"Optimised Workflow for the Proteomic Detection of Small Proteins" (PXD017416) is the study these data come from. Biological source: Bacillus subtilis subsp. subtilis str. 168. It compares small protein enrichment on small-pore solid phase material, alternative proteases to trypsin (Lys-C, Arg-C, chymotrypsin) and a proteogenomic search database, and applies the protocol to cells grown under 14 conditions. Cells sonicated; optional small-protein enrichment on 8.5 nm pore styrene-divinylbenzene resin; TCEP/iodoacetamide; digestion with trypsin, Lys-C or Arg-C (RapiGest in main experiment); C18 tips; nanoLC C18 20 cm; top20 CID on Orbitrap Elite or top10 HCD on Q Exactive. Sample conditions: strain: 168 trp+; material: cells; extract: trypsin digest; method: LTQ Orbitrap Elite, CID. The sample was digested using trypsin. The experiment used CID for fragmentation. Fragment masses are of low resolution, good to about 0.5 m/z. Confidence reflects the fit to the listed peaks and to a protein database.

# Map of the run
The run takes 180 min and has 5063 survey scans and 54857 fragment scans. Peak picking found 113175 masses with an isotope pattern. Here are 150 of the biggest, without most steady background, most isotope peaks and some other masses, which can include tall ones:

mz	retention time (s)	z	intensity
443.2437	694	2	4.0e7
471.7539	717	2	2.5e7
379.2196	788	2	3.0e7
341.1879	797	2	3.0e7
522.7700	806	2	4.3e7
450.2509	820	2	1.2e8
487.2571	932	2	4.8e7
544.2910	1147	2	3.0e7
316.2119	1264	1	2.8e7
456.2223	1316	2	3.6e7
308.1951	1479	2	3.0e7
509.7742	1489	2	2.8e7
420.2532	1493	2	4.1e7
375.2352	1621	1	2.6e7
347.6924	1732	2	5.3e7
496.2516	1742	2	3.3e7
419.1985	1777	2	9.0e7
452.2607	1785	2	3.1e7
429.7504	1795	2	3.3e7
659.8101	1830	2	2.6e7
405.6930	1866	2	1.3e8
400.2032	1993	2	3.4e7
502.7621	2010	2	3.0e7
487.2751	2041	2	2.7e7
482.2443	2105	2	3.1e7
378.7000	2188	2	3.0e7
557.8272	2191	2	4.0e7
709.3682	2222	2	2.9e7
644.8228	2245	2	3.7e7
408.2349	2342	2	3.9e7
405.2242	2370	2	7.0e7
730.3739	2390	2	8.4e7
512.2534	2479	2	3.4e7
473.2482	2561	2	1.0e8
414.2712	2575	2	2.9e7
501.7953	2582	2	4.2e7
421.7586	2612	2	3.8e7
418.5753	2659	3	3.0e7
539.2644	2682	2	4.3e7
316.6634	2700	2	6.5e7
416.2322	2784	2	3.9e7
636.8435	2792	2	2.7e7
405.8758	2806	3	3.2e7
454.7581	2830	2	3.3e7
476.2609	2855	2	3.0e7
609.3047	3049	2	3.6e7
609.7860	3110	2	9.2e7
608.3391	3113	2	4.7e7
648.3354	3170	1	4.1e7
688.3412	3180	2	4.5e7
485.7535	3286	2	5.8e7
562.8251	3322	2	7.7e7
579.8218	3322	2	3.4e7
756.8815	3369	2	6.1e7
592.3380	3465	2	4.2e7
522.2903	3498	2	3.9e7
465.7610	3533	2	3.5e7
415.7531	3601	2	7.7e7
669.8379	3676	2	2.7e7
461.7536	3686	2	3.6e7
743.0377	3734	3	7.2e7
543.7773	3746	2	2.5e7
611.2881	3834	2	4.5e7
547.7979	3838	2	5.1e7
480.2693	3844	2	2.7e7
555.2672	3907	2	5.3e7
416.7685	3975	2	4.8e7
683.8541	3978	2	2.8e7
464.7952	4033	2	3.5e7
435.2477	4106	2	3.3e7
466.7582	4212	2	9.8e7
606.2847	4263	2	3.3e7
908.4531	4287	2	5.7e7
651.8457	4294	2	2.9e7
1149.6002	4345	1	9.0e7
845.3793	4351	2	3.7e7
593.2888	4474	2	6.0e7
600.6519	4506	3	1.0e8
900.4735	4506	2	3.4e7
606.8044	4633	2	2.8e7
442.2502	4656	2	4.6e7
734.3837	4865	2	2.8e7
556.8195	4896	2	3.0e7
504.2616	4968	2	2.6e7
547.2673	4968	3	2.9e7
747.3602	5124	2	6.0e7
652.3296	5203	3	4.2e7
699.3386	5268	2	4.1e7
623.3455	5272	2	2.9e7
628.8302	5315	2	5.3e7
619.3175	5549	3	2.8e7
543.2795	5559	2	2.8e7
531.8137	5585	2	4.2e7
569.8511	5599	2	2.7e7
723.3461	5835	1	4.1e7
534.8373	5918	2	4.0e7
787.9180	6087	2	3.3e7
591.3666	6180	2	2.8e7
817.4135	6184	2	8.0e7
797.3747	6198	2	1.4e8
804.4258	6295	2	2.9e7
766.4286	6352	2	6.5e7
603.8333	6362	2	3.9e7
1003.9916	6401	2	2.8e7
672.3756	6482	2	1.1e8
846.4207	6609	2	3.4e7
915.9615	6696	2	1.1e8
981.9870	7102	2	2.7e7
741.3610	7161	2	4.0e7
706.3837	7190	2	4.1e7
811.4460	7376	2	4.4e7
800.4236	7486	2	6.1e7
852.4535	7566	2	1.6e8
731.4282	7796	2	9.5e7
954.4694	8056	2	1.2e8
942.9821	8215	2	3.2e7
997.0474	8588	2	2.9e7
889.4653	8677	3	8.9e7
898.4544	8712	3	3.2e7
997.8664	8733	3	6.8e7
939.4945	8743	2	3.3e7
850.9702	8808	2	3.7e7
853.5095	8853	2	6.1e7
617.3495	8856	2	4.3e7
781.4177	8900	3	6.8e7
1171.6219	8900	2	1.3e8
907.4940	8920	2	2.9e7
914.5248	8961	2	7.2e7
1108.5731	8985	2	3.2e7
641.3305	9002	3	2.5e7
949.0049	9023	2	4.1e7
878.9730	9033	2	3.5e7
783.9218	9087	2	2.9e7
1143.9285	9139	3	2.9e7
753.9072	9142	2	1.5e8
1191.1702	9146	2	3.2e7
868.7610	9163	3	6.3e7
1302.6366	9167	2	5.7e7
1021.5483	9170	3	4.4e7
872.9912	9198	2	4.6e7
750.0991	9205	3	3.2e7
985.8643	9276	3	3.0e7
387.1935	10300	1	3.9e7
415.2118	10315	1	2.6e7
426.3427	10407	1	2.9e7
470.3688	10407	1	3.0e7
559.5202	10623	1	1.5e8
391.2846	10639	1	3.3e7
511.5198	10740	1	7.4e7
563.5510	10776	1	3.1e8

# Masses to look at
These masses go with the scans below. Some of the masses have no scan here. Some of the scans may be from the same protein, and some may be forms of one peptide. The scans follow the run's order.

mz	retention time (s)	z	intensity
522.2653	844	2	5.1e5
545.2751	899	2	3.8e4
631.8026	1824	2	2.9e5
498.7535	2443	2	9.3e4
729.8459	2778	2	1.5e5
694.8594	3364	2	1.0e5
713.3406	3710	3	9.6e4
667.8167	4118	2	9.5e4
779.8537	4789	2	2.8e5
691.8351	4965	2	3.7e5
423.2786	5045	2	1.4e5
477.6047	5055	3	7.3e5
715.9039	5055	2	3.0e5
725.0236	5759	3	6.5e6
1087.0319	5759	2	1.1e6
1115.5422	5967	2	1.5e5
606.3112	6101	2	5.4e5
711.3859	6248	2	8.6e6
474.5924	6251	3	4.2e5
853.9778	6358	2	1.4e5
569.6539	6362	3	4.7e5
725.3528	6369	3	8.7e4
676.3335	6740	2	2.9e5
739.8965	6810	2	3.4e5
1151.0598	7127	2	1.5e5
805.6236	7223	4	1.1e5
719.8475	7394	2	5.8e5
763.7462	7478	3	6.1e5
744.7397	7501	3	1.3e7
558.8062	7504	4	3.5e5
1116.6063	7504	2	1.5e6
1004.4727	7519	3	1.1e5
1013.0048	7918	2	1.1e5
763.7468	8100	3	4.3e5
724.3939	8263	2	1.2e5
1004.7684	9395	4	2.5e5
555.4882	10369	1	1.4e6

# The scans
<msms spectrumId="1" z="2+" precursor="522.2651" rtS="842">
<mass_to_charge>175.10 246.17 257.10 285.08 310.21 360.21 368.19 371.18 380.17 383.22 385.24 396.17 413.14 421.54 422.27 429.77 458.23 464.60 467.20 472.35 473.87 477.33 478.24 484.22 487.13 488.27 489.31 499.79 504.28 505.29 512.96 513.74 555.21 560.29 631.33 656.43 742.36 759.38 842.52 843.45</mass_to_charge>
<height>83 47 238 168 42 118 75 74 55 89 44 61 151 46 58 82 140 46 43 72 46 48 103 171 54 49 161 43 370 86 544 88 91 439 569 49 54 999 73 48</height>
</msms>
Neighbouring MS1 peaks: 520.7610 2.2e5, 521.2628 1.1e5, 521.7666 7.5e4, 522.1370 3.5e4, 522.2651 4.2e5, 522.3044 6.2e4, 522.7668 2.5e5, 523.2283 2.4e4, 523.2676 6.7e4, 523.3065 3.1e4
Fragment assignments:
175.10 → y1
246.17 → y2
257.10 → a4
285.08 → b4
360.21 → y3
371.18 → y7-H2O++
380.17 → y7++
385.24 → a5
396.17 → b5-NH3
413.14 → b5
429.77 → y8++
458.23 → y9++
467.20 → b6-NH3
484.22 → b6
489.31 → y4
512.96 → parent-H2O++
555.21 → b7
560.29 → y5
631.33 → y6
656.43 → a8
742.36 → y7-NH3
759.38 → y7
First choice: GAGVQAAENAR
How sure: 0.99
Source protein: Alanine--anticapsin ligase (bacD, P39641)

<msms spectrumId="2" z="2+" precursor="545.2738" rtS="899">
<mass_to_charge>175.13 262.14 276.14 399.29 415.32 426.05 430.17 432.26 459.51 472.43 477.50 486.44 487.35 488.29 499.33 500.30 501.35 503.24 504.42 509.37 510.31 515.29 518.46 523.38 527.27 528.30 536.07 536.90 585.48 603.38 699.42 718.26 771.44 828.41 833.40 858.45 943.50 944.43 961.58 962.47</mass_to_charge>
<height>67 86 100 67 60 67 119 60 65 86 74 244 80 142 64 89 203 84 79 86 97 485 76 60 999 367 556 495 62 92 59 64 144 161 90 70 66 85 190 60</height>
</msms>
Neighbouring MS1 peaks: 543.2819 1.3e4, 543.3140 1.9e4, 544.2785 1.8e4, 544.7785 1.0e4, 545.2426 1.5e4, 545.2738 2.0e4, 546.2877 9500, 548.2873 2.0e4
Fragment assignments:
262.14 → y2
472.43 → b8++ or y8-H2O++
536.07 → parent-H2O++
585.48 → y5-H2O
603.38 → y5
699.42 → b6
718.26 → y6
828.41 → b7
833.40 → y7
944.43 → y8-NH3
961.58 → y8
962.47 → y8 isotope
First choice: KQDDVIEDK
How sure: 0.99
Source protein: PtsGHI operon antiterminator (glcT, O31691)

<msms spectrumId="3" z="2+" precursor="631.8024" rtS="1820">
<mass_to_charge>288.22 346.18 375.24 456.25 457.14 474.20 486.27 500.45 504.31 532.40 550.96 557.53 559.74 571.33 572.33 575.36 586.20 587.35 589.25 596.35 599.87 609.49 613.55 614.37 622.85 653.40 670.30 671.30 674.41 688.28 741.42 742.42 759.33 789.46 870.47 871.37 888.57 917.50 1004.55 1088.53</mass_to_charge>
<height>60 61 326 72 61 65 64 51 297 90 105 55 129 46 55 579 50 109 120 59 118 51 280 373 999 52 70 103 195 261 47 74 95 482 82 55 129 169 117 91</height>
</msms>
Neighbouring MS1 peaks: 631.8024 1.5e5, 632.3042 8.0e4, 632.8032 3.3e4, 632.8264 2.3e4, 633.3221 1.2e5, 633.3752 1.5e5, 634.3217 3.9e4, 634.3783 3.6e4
Fragment assignments:
288.22 → y2
346.18 → b4
375.24 → y3
456.25 → b5-H2O
474.20 → b5
486.27 → y4-H2O
504.31 → y4
550.96 → y10-H2O++
559.74 → y10++
571.33 → b6-H2O
572.33 → b6-NH3
575.36 → y5
589.25 → b6
622.85 → parent-H2O++
670.30 → b7-H2O
671.30 → b7-NH3
674.41 → y6
688.28 → b7
741.42 → b8-H2O
742.42 → b8-NH3
759.33 → b8
789.46 → y7
870.47 → b9-H2O
917.50 → y8
1004.55 → y9
1088.53 → b11
First choice: GSNSQDVAESIR
How sure: 0.99
Source protein: Alanine--anticapsin ligase (bacD, P39641)

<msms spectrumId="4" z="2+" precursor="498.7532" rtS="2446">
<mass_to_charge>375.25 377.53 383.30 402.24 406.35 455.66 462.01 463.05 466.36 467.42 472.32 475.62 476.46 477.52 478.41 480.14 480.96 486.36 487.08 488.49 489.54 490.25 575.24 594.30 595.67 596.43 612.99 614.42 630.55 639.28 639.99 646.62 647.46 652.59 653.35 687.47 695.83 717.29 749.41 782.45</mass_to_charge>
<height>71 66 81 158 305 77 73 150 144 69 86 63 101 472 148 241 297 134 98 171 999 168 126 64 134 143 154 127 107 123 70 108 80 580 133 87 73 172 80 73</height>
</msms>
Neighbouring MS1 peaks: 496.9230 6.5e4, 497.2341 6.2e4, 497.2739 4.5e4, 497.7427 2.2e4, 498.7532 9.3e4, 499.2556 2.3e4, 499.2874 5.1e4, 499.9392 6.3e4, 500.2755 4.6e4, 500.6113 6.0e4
Fragment assignments: -
First choice: not identified

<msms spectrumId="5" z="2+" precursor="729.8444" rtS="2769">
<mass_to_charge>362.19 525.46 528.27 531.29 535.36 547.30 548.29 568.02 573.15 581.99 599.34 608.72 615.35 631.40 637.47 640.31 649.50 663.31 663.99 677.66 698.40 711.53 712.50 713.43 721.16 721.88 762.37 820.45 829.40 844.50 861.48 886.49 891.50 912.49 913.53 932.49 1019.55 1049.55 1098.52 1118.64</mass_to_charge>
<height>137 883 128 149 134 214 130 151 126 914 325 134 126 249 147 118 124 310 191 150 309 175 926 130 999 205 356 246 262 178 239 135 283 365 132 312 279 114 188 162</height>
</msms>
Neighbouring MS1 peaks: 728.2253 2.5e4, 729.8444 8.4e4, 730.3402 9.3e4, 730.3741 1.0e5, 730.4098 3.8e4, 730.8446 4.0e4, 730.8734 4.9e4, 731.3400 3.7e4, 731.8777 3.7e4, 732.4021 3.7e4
Fragment assignments:
525.46 → b10++
547.30 → y4
581.99 → b11++
615.35 → b6
637.47 → y11++
663.31 → b12++
712.50 → b7
713.43 → b7 isotope
721.16 → parent-H2O++
844.50 → y7
912.49 → b9
913.53 → b9 isotope
1049.55 → b10
First choice: NAGDKEPTVHIYD
How sure: 0.98
Source protein: Uncharacterized lipoprotein YerH (yerH, O34629)

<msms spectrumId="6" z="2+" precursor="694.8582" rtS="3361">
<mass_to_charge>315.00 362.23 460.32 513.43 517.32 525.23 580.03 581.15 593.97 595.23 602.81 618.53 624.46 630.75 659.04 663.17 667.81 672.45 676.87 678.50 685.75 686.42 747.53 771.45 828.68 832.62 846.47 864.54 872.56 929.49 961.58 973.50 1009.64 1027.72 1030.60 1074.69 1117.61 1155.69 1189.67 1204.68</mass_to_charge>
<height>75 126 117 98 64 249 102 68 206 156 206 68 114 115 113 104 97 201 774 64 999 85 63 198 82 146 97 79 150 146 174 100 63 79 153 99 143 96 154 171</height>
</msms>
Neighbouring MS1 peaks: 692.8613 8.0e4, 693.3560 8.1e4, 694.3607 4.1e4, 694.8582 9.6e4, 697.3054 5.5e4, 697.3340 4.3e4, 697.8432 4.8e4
Fragment assignments:
362.23 → y3
517.32 → b6
525.23 → y4
593.97 → y11-H2O++
602.81 → y11++
618.53 → b7
624.46 → y5
685.75 → parent-H2O++
747.53 → b8-H2O
771.45 → y6
846.47 → b9-H2O
864.54 → b9
872.56 → y7
973.50 → y8
1009.64 → b10-H2O
1027.72 → b10
1030.60 → y9
1117.61 → y10
1204.68 → y11
First choice: ALSSGTTFVYSQK
How sure: 0.99
Source protein: SPbeta prophage-derived uncharacterized protein YolA (yolA, O31994)

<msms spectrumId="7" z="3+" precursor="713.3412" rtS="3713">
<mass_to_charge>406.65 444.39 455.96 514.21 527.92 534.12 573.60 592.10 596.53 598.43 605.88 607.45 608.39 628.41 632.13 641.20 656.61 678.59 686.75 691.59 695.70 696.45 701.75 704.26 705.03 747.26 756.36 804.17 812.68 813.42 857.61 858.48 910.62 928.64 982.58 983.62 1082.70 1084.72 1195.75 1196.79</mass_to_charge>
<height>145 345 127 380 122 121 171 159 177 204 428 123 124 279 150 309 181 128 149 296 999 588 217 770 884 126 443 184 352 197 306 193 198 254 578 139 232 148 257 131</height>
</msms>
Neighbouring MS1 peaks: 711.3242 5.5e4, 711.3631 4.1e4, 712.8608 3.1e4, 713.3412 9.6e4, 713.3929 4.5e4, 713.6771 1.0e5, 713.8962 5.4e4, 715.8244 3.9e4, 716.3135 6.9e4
Fragment assignments:
514.21 → y4 or y9++
527.92 → b9++
534.12 → y10-H2O++
605.88 → b11++
628.41 → y5
641.20 → y12++
756.36 → y6
804.17 → b15-H2O++
812.68 → b15++
857.61 → y7
910.62 → y8-H2O
928.64 → y8
982.58 → b18++
1084.72 → y10
First choice: AC(cam)HLDTC(cam)PVGVATQNPELR
How sure: 0.99
Source protein: Glutamate synthase [NADPH] large chain (gltA, P39812)

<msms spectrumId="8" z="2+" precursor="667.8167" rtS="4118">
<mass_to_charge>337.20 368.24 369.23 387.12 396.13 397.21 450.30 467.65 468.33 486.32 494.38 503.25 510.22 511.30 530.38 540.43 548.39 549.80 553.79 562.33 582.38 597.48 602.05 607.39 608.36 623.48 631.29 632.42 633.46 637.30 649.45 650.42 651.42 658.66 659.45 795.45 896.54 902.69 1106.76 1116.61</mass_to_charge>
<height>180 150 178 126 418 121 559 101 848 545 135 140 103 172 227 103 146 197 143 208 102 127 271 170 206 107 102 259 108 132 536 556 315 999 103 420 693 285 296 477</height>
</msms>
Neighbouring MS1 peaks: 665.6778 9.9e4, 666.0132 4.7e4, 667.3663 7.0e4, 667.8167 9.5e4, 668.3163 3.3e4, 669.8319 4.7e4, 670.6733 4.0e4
Fragment assignments:
503.25 → y4
530.38 → y8++
540.43 → b5
632.42 → y5
633.46 → y5 isotope
658.66 → parent-H2O++
795.45 → y6
896.54 → y7
1116.61 → y9
First choice: AFGYTYEDIQK
How sure: 0.99
Source protein: Glutamate synthase [NADPH] large chain (gltA, P39812)

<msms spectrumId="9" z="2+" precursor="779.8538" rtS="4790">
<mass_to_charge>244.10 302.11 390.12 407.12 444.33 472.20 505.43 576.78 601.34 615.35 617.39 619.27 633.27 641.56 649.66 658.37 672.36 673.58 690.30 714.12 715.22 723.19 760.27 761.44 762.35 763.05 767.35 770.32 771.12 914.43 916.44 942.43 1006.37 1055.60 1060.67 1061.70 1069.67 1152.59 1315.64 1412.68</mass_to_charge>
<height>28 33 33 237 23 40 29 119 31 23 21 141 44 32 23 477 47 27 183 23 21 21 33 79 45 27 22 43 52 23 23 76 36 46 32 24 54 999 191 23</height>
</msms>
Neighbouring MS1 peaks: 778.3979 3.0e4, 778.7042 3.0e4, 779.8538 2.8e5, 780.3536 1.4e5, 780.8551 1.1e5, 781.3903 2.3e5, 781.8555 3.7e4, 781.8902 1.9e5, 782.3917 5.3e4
Fragment assignments:
244.10 → b2
390.12 → b3-NH3
407.12 → b3
505.43 → y4
576.78 → y9++
601.34 → y5-H2O
617.39 → b5
619.27 → y5
658.37 → y10++
760.27 → b6-NH3
942.43 → y7
1055.60 → y8
1152.59 → y9
1315.64 → y10
1412.68 → b11
First choice: NEYPLC(cam)YNTAWK
How sure: 0.99
Source protein: PtsGHI operon antiterminator (glcT, O31691)

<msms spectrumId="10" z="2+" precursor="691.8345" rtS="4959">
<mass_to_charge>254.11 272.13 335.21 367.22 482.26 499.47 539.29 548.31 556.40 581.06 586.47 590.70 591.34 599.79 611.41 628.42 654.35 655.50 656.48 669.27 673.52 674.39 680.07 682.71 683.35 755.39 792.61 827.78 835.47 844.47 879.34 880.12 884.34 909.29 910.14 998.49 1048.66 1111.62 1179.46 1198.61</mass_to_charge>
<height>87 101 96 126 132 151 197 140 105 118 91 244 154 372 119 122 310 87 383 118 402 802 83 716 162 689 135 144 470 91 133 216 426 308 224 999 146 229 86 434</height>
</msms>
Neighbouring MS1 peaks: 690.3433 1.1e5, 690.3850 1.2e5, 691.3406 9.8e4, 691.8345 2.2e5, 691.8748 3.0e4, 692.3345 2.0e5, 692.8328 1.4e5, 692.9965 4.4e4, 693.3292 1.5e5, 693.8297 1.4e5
Fragment assignments:
254.11 → b3-H2O
272.13 → b3
335.21 → y2
367.22 → b4-H2O
482.26 → y3
499.47 → b5
539.29 → y4
556.40 → y9++
599.79 → y10++
611.41 → b6-NH3
628.42 → b6
654.35 → y5
655.50 → y5 isotope
656.48 → y11++
682.71 → parent-H2O++
755.39 → y6
844.47 → b8
884.34 → y7
998.49 → y8
1048.66 → b10
1111.62 → y9
1198.61 → y10
First choice: ALSLNETDGFM(cam)K
How sure: 0.55
Alternatives: ALSLNETDGFMK(cam) 0.20; anything else 0.25
Too few site-determining ions to place the modification firmly.
Source protein: Dihydrolipoyl dehydrogenase (pdhD, P21880), if the peptide is right

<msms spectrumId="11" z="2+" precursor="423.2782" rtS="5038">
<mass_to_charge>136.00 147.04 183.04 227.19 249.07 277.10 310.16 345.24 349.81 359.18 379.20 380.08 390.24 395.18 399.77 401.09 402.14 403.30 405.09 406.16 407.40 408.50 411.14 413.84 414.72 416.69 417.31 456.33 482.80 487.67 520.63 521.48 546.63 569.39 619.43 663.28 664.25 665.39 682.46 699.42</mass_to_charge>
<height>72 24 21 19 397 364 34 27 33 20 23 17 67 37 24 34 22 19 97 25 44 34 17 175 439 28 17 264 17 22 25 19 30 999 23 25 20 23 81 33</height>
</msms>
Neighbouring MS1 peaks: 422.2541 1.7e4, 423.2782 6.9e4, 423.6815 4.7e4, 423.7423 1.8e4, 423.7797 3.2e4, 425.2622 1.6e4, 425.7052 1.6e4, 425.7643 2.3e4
Fragment assignments:
147.04 → y1
249.07 → a2
277.10 → b2
390.24 → b3
414.72 → parent-H2O++
456.33 → y4
569.39 → y5
665.39 → y6-NH3
682.46 → y6
699.42 → b6
First choice: YLIPVIK
How sure: 0.99
Source protein: Glutamate synthase [NADPH] large chain (gltA, P39812)

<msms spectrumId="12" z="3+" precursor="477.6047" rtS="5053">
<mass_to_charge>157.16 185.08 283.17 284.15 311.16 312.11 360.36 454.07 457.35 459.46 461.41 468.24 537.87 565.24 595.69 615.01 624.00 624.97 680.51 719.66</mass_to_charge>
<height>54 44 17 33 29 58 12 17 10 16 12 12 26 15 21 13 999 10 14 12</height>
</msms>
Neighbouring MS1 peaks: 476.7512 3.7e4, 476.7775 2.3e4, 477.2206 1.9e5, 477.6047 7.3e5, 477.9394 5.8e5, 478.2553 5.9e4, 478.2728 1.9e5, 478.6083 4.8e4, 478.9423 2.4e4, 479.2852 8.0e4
Fragment assignments:
157.16 → a2
185.08 → b2
284.15 → y2
537.87 → y10++
595.69 → y11++
624.00 → y12++
First choice: AIGDIIEGPPLAHK
How sure: 0.99
Source protein: Dihydrolipoyl dehydrogenase (pdhD, P21880)

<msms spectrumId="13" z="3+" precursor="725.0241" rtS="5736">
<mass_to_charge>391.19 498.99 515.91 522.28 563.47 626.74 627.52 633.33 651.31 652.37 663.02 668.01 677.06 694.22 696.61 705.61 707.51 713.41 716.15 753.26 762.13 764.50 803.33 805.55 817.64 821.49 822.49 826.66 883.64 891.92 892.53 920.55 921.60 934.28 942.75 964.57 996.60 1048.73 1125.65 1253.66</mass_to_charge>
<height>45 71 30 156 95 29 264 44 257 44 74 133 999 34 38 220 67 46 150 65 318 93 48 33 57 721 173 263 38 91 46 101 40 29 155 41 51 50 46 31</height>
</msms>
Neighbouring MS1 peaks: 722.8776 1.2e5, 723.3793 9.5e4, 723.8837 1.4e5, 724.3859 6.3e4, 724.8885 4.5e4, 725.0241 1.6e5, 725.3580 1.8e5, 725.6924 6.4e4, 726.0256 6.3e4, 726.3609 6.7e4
Fragment assignments:
391.19 → y3
498.99 → b9++
515.91 → y9-H2O++
522.28 → y4
563.47 → b10++
627.52 → b11++
633.33 → y5-H2O
651.31 → y5
652.37 → y5 isotope
668.01 → b12-H2O++
677.06 → b12++
705.61 → b13++
713.41 → b6
762.13 → b14++
764.50 → y6
817.64 → b15-H2O++
821.49 → y7
822.49 → y7 isotope
826.66 → b15++
891.92 → b16++
920.55 → y8
921.60 → y8 isotope
942.75 → b17++
996.60 → b9
1048.73 → y9
1125.65 → b10
1253.66 → b11
First choice: RPNTDELGLEQVGIEMTDR
How sure: 0.99
Source protein: Dihydrolipoyl dehydrogenase (pdhD, P21880)

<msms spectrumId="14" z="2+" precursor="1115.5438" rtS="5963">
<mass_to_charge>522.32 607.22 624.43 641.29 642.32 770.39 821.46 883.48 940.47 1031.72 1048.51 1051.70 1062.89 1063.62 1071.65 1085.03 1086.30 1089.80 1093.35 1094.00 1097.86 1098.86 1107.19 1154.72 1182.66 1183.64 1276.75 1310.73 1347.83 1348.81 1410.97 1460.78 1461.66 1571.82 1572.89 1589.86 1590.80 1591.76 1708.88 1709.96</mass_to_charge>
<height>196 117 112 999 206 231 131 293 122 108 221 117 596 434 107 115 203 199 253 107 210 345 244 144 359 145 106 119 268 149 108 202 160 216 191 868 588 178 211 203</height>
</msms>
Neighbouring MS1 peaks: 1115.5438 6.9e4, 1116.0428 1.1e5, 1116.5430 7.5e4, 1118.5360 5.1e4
Fragment assignments:
522.32 → y4
624.43 → b5-NH3
641.29 → b5
642.32 → b5 isotope
770.39 → b6
821.46 → y7
883.48 → b7
940.47 → b8
1048.51 → y9
1182.66 → b10
1183.64 → b10 isotope
1310.73 → b11
1347.83 → y12
1348.81 → y12 isotope
1460.78 → y13
1461.66 → y13 isotope
1571.82 → y14-H2O
1572.89 → y14-H2O isotope
1589.86 → y14
1590.80 → y14 isotope
1708.88 → b15
1709.96 → b15 isotope
First choice: (cam)-RPNTDELGLEQVGIEMTDR
How sure: 0.30
Alternatives: anything else 0.70
Source protein: Dihydrolipoyl dehydrogenase (pdhD, P21880), if the peptide is right

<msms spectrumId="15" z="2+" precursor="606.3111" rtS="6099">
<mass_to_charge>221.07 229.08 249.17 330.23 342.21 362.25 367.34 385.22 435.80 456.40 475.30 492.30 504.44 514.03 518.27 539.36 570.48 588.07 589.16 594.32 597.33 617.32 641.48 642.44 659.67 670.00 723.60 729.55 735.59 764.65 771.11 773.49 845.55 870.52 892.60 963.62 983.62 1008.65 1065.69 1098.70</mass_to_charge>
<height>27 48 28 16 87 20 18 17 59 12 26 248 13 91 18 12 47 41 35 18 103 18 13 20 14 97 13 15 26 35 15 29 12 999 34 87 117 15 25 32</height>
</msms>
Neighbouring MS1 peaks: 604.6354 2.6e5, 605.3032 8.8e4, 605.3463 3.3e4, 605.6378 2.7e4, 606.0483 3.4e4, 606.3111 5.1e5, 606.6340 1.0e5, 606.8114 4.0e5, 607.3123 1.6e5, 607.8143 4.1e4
Fragment assignments:
229.08 → b2
342.21 → b3
367.34 → y3
435.80 → y7++
492.30 → y8++
514.03 → y4
570.48 → b5
597.33 → parent-H2O++
642.44 → y5
773.49 → y6
845.55 → b7
870.52 → y7
983.62 → y8
1065.69 → b9
1098.70 → y9
First choice: IDIPMQFYGK
How sure: 0.99
Source protein: Uncharacterized lipoprotein YerH (yerH, O34629)

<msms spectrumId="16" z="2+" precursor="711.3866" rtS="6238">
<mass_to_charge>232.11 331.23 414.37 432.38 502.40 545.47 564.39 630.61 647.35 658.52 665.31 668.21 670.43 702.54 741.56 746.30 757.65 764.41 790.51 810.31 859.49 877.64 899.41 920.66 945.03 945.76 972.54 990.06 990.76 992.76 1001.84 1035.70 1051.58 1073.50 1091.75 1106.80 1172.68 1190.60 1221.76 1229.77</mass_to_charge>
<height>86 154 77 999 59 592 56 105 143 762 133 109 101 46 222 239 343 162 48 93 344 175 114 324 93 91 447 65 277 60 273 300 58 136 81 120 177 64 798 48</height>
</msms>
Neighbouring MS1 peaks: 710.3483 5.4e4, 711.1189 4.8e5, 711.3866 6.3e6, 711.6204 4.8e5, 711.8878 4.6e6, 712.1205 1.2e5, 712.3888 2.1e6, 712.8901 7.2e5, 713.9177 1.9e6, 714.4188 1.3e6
Fragment assignments:
232.11 → y2
331.23 → y3
414.37 → y4-H2O
432.38 → y4
502.40 → b5
545.47 → y5
647.35 → b6-H2O
658.52 → y6
665.31 → b6
702.54 → parent-H2O++
757.65 → y7
764.41 → b7
859.49 → b8-H2O
877.64 → b8
920.66 → y8
972.54 → b9-H2O
990.76 → b9
1035.70 → y9
1091.75 → b10
1106.80 → y10
1172.68 → b11-H2O
1190.60 → b11
1221.76 → y11
1229.77 → b12-H2O
First choice: TVDADYVLITVGR
How sure: 0.99
Source protein: Dihydrolipoyl dehydrogenase (pdhD, P21880)

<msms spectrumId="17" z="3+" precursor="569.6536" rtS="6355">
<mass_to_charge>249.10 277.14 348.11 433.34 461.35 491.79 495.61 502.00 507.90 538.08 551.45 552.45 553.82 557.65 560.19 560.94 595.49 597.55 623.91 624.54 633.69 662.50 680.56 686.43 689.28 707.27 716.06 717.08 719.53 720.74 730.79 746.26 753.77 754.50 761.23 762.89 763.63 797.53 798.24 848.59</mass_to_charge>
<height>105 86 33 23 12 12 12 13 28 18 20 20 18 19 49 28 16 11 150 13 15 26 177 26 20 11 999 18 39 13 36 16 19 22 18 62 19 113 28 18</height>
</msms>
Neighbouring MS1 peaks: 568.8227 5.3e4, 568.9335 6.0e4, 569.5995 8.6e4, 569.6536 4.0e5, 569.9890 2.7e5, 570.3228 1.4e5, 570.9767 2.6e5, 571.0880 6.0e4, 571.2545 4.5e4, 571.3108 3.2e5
Fragment assignments:
249.10 → a2
277.14 → b2
348.11 → b3
433.34 → a4
623.91 → y12++
662.50 → y6
680.56 → y13++
716.06 → y14++
719.53 → y7
797.53 → y15++
First choice: IYAIGDIIEGPPLAHK
How sure: 0.99
Source protein: Dihydrolipoyl dehydrogenase (pdhD, P21880)

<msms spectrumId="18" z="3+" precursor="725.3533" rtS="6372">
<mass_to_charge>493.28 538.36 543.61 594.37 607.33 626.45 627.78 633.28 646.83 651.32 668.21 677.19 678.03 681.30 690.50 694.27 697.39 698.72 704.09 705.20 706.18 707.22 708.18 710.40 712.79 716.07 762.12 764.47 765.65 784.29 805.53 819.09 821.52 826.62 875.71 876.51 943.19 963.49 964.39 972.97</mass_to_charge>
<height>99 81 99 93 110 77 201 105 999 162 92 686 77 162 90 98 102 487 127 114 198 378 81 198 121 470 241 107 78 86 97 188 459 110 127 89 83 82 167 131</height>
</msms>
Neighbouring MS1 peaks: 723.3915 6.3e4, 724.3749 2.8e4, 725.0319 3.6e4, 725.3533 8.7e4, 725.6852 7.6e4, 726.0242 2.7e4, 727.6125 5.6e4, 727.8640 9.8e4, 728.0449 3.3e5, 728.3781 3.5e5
Fragment assignments:
651.32 → y5
677.19 → b12++
706.18 → b13++
764.47 → y6
821.52 → y7
943.19 → b17++
First choice: RPN(deam)TDELGLEQVGIEMTDR
How sure: 0.35
Alternatives: RPNTDELGLEQ(deam)VGIEMTDR 0.10; R(cit)PNTDELGLEQVGIEMTDR 0.05; anything else 0.50
Too few site-determining ions to place the modification firmly.
Source protein: Dihydrolipoyl dehydrogenase (pdhD, P21880), if the peptide is right

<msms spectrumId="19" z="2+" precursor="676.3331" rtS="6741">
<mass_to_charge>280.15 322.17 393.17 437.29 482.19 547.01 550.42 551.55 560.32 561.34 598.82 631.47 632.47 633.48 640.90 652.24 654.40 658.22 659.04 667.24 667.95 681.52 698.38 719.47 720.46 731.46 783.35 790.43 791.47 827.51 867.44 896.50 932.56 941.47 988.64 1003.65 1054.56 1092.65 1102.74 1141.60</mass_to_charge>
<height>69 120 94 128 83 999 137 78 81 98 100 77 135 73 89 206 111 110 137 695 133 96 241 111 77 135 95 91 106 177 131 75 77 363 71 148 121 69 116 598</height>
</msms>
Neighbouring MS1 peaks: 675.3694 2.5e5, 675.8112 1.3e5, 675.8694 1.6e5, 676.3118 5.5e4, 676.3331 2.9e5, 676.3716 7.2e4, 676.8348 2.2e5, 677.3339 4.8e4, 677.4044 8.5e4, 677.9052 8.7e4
Fragment assignments:
280.15 → b3-H2O
482.19 → y4
654.40 → b6
667.24 → parent-H2O++
698.38 → y6
827.51 → y7
941.47 → y8
1054.56 → y9
1141.60 → y10
First choice: (+26)-ALSLNETDGFMK
How sure: 0.55
Alternatives: anything else 0.45
Source protein: Dihydrolipoyl dehydrogenase (pdhD, P21880), if the peptide is right

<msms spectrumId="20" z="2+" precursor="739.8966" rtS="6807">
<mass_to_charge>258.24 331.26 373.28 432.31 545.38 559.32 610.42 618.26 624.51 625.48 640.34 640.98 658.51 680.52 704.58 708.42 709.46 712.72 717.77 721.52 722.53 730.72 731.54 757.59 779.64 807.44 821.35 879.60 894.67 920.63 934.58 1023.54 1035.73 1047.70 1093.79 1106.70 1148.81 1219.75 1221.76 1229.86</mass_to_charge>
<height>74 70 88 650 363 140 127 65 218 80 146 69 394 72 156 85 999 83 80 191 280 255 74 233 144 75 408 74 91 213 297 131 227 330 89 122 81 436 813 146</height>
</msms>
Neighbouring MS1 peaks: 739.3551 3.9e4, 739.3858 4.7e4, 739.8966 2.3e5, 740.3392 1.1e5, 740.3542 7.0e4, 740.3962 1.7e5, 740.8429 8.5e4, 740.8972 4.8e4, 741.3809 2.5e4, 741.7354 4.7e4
Against scan 16, this peptide measures about 57.02 Da heavier. The peaks in common include scan 16's y4, y5, y6, y7, y8, y9, y10 and y11. Moved by the same mass: scan 16's b5 to 559.32, b6 to 722.53, b7 to 821.35, b8 to 934.58, b9 to 1047.70.
Fragment assignments:
258.24 → b2
331.26 → y3
373.28 → b3
432.31 → y4
545.38 → y5
559.32 → b5
658.51 → y6
722.53 → b6
757.59 → y7
821.35 → b7
920.63 → y8
934.58 → b8
1035.73 → y9
1047.70 → b9
1106.70 → y10
1148.81 → b10
1219.75 → a11
1221.76 → y11
First choice: (cam)-TVDADYVLITVGR
How sure: 0.65
Alternatives: anything else 0.35
Source protein: Dihydrolipoyl dehydrogenase (pdhD, P21880), if the peptide is right

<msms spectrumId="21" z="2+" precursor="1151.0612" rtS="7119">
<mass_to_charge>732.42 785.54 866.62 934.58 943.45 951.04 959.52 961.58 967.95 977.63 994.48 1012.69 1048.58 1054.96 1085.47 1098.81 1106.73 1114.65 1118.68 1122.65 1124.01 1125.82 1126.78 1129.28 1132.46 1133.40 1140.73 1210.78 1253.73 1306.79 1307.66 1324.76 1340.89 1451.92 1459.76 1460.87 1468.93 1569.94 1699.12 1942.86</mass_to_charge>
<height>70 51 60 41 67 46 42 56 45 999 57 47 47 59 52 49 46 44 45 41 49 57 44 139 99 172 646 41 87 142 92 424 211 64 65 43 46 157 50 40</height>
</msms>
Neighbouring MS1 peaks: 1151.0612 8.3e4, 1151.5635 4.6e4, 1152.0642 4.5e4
Fragment assignments:
732.42 → b6
785.54 → y13++
943.45 → b8-H2O
959.52 → y8-H2O
961.58 → b8
977.63 → y8
1048.58 → b9
1122.65 → y9-H2O
1140.73 → y9
1253.73 → y10
1306.79 → b11-H2O
1307.66 → b11-H2O isotope
1324.76 → b11
1340.89 → y11
1451.92 → y12-NH3
1468.93 → y12
1569.94 → y13
First choice: NPFLMETQSLYPEEYQIAK
How sure: 0.90
Source protein: PtsGHI operon antiterminator (glcT, O31691)

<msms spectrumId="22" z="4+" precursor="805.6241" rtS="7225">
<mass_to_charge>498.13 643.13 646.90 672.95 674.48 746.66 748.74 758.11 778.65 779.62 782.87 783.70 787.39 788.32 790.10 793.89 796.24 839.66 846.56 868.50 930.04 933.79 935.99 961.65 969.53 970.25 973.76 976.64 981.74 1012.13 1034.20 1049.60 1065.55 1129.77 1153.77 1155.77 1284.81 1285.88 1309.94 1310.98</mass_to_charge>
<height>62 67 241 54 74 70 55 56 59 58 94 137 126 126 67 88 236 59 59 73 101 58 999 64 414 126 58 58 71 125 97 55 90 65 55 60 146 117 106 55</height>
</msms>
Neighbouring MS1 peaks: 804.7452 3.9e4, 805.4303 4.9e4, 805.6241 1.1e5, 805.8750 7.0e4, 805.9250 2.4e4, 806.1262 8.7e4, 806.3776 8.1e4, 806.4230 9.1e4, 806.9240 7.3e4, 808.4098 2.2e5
Fragment assignments:
646.90 → y15+++
672.95 → y10++
758.11 → y12++
839.66 → y13++
935.99 → y23+++
969.53 → y15++
1012.13 → y25+++
1034.20 → y16++
1155.77 → y18++
First choice: DADLPDGLLDQEPYYVADC(cam)HLYPQHFK
How sure: 0.90
Source protein: Alanine--anticapsin ligase (bacD, P39641)

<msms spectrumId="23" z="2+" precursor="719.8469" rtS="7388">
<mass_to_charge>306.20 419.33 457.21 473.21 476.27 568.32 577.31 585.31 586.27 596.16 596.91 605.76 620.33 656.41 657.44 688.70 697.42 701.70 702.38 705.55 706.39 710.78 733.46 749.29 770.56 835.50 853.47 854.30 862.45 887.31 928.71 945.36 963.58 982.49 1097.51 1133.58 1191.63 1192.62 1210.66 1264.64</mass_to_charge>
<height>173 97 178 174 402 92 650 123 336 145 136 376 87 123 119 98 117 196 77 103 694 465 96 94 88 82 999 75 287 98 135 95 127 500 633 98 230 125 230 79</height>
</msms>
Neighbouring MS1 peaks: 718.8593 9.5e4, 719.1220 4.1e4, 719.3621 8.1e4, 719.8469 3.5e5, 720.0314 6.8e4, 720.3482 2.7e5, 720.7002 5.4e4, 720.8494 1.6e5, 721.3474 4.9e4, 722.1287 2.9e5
Fragment assignments:
306.20 → y2
419.33 → y3
457.21 → b4
476.27 → y4
568.32 → b5-H2O
577.31 → y5
586.27 → b5
596.91 → y10-H2O++
605.76 → y10++
706.39 → y6
710.78 → parent-H2O++
733.46 → b6
835.50 → y7-H2O
853.47 → y7
854.30 → y7 isotope
862.45 → b7
945.36 → b8-H2O
963.58 → b8
982.49 → y8
1097.51 → y9
1133.58 → b10
1210.66 → y10
1264.64 → b11
First choice: LDIDEFETGLMR
How sure: 0.99
Source protein: Uncharacterized lipoprotein YerH (yerH, O34629)

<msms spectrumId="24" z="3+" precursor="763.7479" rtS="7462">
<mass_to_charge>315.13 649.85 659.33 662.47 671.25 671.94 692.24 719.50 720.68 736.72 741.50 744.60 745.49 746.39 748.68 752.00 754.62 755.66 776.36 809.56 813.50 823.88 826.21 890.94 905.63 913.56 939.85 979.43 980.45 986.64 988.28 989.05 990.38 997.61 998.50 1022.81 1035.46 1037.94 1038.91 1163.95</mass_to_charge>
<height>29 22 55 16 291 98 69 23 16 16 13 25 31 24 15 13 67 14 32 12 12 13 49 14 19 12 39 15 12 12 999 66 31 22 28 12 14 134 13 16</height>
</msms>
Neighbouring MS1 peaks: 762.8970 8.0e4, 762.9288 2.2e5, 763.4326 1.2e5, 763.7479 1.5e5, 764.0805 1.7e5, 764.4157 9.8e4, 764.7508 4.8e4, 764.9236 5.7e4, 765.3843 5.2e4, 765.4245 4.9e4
Fragment assignments:
315.13 → b3
659.33 → y18+++
692.24 → y19+++
719.50 → y6
744.60 → y14++
776.36 → y7
826.21 → y15++
988.28 → y18++
1037.94 → y19++
First choice: TNVPNIYAIGDIIEGPPLAH(cam)K
How sure: 0.25
Alternatives: TNVPNIYAIGDIIE(cam)GPPLAHK 0.05; anything else 0.70
Too few site-determining ions to place the modification firmly.
Source protein: Dihydrolipoyl dehydrogenase (pdhD, P21880), if the peptide is right

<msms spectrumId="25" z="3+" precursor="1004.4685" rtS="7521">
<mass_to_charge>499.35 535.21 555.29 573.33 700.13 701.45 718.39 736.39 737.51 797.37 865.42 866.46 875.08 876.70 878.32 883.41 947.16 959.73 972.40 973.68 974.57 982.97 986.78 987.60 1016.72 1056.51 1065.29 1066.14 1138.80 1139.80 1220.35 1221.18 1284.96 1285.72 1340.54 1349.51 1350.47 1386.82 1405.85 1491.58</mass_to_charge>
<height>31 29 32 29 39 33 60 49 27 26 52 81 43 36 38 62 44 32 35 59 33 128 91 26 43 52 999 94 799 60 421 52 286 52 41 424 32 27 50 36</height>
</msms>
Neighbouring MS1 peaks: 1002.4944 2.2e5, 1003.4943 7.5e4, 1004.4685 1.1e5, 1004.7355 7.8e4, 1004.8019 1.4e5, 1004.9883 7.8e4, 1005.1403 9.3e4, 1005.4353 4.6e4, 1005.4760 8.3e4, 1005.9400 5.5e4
Fragment assignments:
535.21 → y4
555.29 → b5-H2O
573.33 → b5
718.39 → b6-H2O
736.39 → b6
737.51 → b6 isotope
865.42 → b7-H2O
866.46 → b7-NH3
883.41 → b7
959.73 → y17++
1016.72 → y18++
1056.51 → y8
1065.29 → y19++
1138.80 → y20++
1220.35 → y21++
1284.96 → y22++
1349.51 → y23++
1405.85 → y24++
First choice: NSIEEYFPNYTGVVGTALYENDEMKK
How sure: 0.90
Source protein: Uncharacterized lipoprotein YerH (yerH, O34629)

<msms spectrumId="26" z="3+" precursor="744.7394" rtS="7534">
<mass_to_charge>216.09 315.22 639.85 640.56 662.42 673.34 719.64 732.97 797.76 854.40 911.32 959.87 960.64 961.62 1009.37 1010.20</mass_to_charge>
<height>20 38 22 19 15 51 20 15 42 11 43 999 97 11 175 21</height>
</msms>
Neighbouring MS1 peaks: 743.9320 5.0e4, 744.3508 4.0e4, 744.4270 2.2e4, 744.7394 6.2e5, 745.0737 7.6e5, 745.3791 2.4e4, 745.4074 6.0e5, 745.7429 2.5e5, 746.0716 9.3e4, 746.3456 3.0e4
Fragment assignments:
216.09 → b2
315.22 → b3
662.42 → y6
673.34 → y19+++
797.76 → y15++
911.32 → y17++
959.87 → y18++
1009.37 → y19++
First choice: TNVPNIYAIGDIIEGPPLAHK
How sure: 0.90
Source protein: Dihydrolipoyl dehydrogenase (pdhD, P21880)

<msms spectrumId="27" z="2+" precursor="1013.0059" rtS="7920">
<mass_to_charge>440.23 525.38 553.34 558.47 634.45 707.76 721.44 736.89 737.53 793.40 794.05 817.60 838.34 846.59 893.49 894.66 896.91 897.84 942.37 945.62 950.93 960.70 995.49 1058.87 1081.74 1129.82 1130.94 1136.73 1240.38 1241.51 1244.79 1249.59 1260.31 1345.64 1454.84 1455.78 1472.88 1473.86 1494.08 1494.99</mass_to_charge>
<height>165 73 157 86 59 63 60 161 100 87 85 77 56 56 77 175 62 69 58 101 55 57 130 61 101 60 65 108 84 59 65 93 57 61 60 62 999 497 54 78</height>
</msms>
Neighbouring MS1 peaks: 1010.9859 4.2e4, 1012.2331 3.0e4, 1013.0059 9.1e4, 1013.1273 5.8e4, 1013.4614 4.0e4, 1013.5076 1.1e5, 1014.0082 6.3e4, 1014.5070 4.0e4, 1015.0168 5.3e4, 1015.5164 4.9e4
Fragment assignments:
440.23 → b3
525.38 → a4
553.34 → b4
736.89 → y13++
793.40 → y14++
817.60 → y7
945.62 → y8
1129.82 → y10
1244.79 → y11
1454.84 → y13-H2O
1455.78 → y13-NH3
1472.88 → y13
1473.86 → y13 isotope
First choice: YFEIPMDALQDNSIQIK
How sure: 0.90
Source protein: SPbeta prophage-derived uncharacterized protein YolA (yolA, O31994)

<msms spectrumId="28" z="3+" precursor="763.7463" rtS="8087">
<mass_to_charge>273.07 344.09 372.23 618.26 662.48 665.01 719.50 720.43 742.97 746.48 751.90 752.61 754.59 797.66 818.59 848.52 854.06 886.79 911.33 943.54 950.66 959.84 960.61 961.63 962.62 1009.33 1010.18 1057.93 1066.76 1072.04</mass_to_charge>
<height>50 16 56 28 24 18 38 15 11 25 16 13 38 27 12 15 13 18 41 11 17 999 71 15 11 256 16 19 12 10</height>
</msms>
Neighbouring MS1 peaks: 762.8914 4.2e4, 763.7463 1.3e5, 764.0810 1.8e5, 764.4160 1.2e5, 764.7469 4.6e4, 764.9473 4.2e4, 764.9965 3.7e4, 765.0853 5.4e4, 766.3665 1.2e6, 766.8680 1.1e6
Compared with scan 26, this peptide measures about 57.02 Da heavier. Shared peaks include that scan's y6, y15++, y18++ and y19++. Moved by the same mass: scan 26's b2 to 273.07, b3 to 372.23.
Fragment assignments:
273.07 → b2
372.23 → b3
662.48 → y6
719.50 → y7
720.43 → y7 isotope
797.66 → y15++
959.84 → y18++
1009.33 → y19++
First choice: (cam)-TNVPNIYAIGDIIEGPPLAHK
How sure: 0.70
Alternatives: anything else 0.30
Source protein: Dihydrolipoyl dehydrogenase (pdhD, P21880), if the peptide is right

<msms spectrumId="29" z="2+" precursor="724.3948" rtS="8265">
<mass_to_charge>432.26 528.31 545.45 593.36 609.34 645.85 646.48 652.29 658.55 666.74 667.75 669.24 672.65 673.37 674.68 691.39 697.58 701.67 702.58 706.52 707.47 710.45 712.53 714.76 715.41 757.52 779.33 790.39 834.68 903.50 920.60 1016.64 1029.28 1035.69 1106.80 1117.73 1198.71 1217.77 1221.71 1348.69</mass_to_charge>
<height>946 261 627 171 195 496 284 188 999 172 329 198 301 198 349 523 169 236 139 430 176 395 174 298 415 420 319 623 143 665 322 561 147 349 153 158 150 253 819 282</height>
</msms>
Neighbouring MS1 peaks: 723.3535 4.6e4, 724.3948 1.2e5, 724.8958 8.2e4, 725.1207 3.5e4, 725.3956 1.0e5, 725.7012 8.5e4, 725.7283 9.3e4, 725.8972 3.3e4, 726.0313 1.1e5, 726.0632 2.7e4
Against scan 16, this peptide measures about 26.02 Da heavier. Recurring here: that scan's y4, y5, y6, y7, y8, y9, y10 and y11. Shifted by that mass: scan 16's b5 to 528.31, b6 to 691.39, b7 to 790.39, b8 to 903.50, b9 to 1016.64.
Fragment assignments:
432.26 → y4
528.31 → b5
545.45 → y5
658.55 → y6
673.37 → b6-H2O
691.39 → b6
715.41 → parent-H2O++
757.52 → y7
790.39 → b7
903.50 → b8
920.60 → y8
1016.64 → b9
1035.69 → y9
1106.80 → y10
1117.73 → b10
1198.71 → b11-H2O
1221.71 → y11
First choice: (+26)-TVDADYVLITVGR
How sure: 0.85
Alternatives: anything else 0.15
Source protein: Dihydrolipoyl dehydrogenase (pdhD, P21880)

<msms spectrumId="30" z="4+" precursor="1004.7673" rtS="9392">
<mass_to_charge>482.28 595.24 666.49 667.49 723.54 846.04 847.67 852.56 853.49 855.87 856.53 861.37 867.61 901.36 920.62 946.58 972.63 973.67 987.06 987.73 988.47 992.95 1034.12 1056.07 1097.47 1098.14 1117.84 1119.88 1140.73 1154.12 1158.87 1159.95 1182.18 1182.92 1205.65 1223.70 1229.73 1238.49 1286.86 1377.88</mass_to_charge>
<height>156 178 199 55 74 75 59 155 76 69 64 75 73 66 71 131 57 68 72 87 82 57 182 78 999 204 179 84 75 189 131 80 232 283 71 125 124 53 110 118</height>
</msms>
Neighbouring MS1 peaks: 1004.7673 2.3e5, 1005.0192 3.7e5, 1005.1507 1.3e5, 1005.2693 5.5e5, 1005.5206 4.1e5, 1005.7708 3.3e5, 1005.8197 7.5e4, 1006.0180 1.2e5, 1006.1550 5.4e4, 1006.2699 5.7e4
Fragment assignments:
482.28 → b5
595.24 → b6
666.49 → b7
667.49 → b7 isotope
723.54 → b8
852.56 → b9
853.49 → b9 isotope
867.61 → y8
987.73 → b20-H2O++
1097.47 → y21++
1182.18 → y23++
1229.73 → y24-H2O++
1377.88 → y26++ or b14
First choice: (+26)-IAAEAIAGEPAEIDYLGIPAVVFSEPELASVGYTEAQAK
How sure: 0.40
Alternatives: anything else 0.60
Source protein: Dihydrolipoyl dehydrogenase (pdhD, P21880), if the peptide is right

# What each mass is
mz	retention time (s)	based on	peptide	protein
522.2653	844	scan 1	GAGVQAAENAR	bacD
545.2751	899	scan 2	KQDDVIEDK	glcT
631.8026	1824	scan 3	GSNSQDVAESIR	bacD
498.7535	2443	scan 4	unlabelled	-
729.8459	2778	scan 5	NAGDKEPTVHIYD	yerH
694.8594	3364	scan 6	ALSSGTTFVYSQK	yolA
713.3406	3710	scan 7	AC(cam)HLDTC(cam)PVGVATQNPELR	gltA
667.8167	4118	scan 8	AFGYTYEDIQK	gltA
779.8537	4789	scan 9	NEYPLC(cam)YNTAWK	glcT
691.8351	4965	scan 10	ALSLNETDGFM(cam)K (uncertain)	pdhD, if the peptide is right
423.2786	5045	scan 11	YLIPVIK	gltA
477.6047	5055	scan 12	AIGDIIEGPPLAHK	pdhD
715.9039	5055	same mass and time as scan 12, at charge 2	AIGDIIEGPPLAHK	pdhD
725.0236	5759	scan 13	RPNTDELGLEQVGIEMTDR	pdhD
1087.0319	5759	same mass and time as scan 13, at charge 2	RPNTDELGLEQVGIEMTDR	pdhD
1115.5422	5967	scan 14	(cam)-RPNTDELGLEQVGIEMTDR (only a guess)	pdhD, if the peptide is right
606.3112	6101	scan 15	IDIPMQFYGK	yerH
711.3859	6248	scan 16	TVDADYVLITVGR	pdhD
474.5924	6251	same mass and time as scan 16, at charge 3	TVDADYVLITVGR	pdhD
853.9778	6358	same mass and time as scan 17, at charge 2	IYAIGDIIEGPPLAHK	pdhD
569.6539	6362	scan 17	IYAIGDIIEGPPLAHK	pdhD
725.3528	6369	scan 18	RPN(deam)TDELGLEQVGIEMTDR (only a guess)	pdhD, if the peptide is right
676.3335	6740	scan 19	(+26)-ALSLNETDGFMK (uncertain)	pdhD, if the peptide is right
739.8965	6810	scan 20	(cam)-TVDADYVLITVGR (uncertain)	pdhD, if the peptide is right
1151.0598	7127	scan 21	NPFLMETQSLYPEEYQIAK	glcT
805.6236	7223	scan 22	DADLPDGLLDQEPYYVADC(cam)HLYPQHFK	bacD
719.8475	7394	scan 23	LDIDEFETGLMR	yerH
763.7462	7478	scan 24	TNVPNIYAIGDIIEGPPLAH(cam)K (only a guess)	pdhD, if the peptide is right
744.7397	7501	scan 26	TNVPNIYAIGDIIEGPPLAHK	pdhD
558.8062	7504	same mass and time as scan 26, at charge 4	TNVPNIYAIGDIIEGPPLAHK	pdhD
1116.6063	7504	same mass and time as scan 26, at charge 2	TNVPNIYAIGDIIEGPPLAHK	pdhD
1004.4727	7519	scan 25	NSIEEYFPNYTGVVGTALYENDEMKK	yerH
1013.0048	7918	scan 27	YFEIPMDALQDNSIQIK	yolA
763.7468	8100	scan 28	(cam)-TNVPNIYAIGDIIEGPPLAHK (uncertain)	pdhD, if the peptide is right
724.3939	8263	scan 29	(+26)-TVDADYVLITVGR	pdhD
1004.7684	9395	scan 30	(+26)-IAAEAIAGEPAEIDYLGIPAVVFSEPELASVGYTEAQAK (only a guess)	pdhD, if the peptide is right
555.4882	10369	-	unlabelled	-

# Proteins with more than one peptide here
- Scans 1, 3 and 22: 3 peptides of Alanine--anticapsin ligase (bacD, P39641). These scans cover residues 126-136, 359-385 and 445-456 of its 472 residues.
- Scans 2, 9 and 21: 3 peptides of PtsGHI operon antiterminator (glcT, O31691). These scans cover residues 38-46, 120-138 and 237-248 of its 281 residues.
- Scans 5, 15, 23 and 25: 4 peptides of Uncharacterized lipoprotein YerH (yerH, O34629). These scans cover residues 77-88, 305-330, 333-342 and 384-396 of its 396 residues.
- Scans 6 and 27: 2 peptides of SPbeta prophage-derived uncharacterized protein YolA (yolA, O31994). These scans cover residues 120-149 of its 155 residues.
- Scans 7, 8 and 11: 3 peptides of Glutamate synthase [NADPH] large chain (gltA, P39812). These scans cover residues 467-484 and 1118-1136 of its 1520 residues.
- Scans 12, 13, 16, 17, 26 and 29: 5 peptides of Dihydrolipoyl dehydrogenase (pdhD, P21880). These scans cover residues 263-294 and 305-325 of its 470 residues. Scans 10, 14, 18, 19, 20, 24, 28 and 30 may belong here too.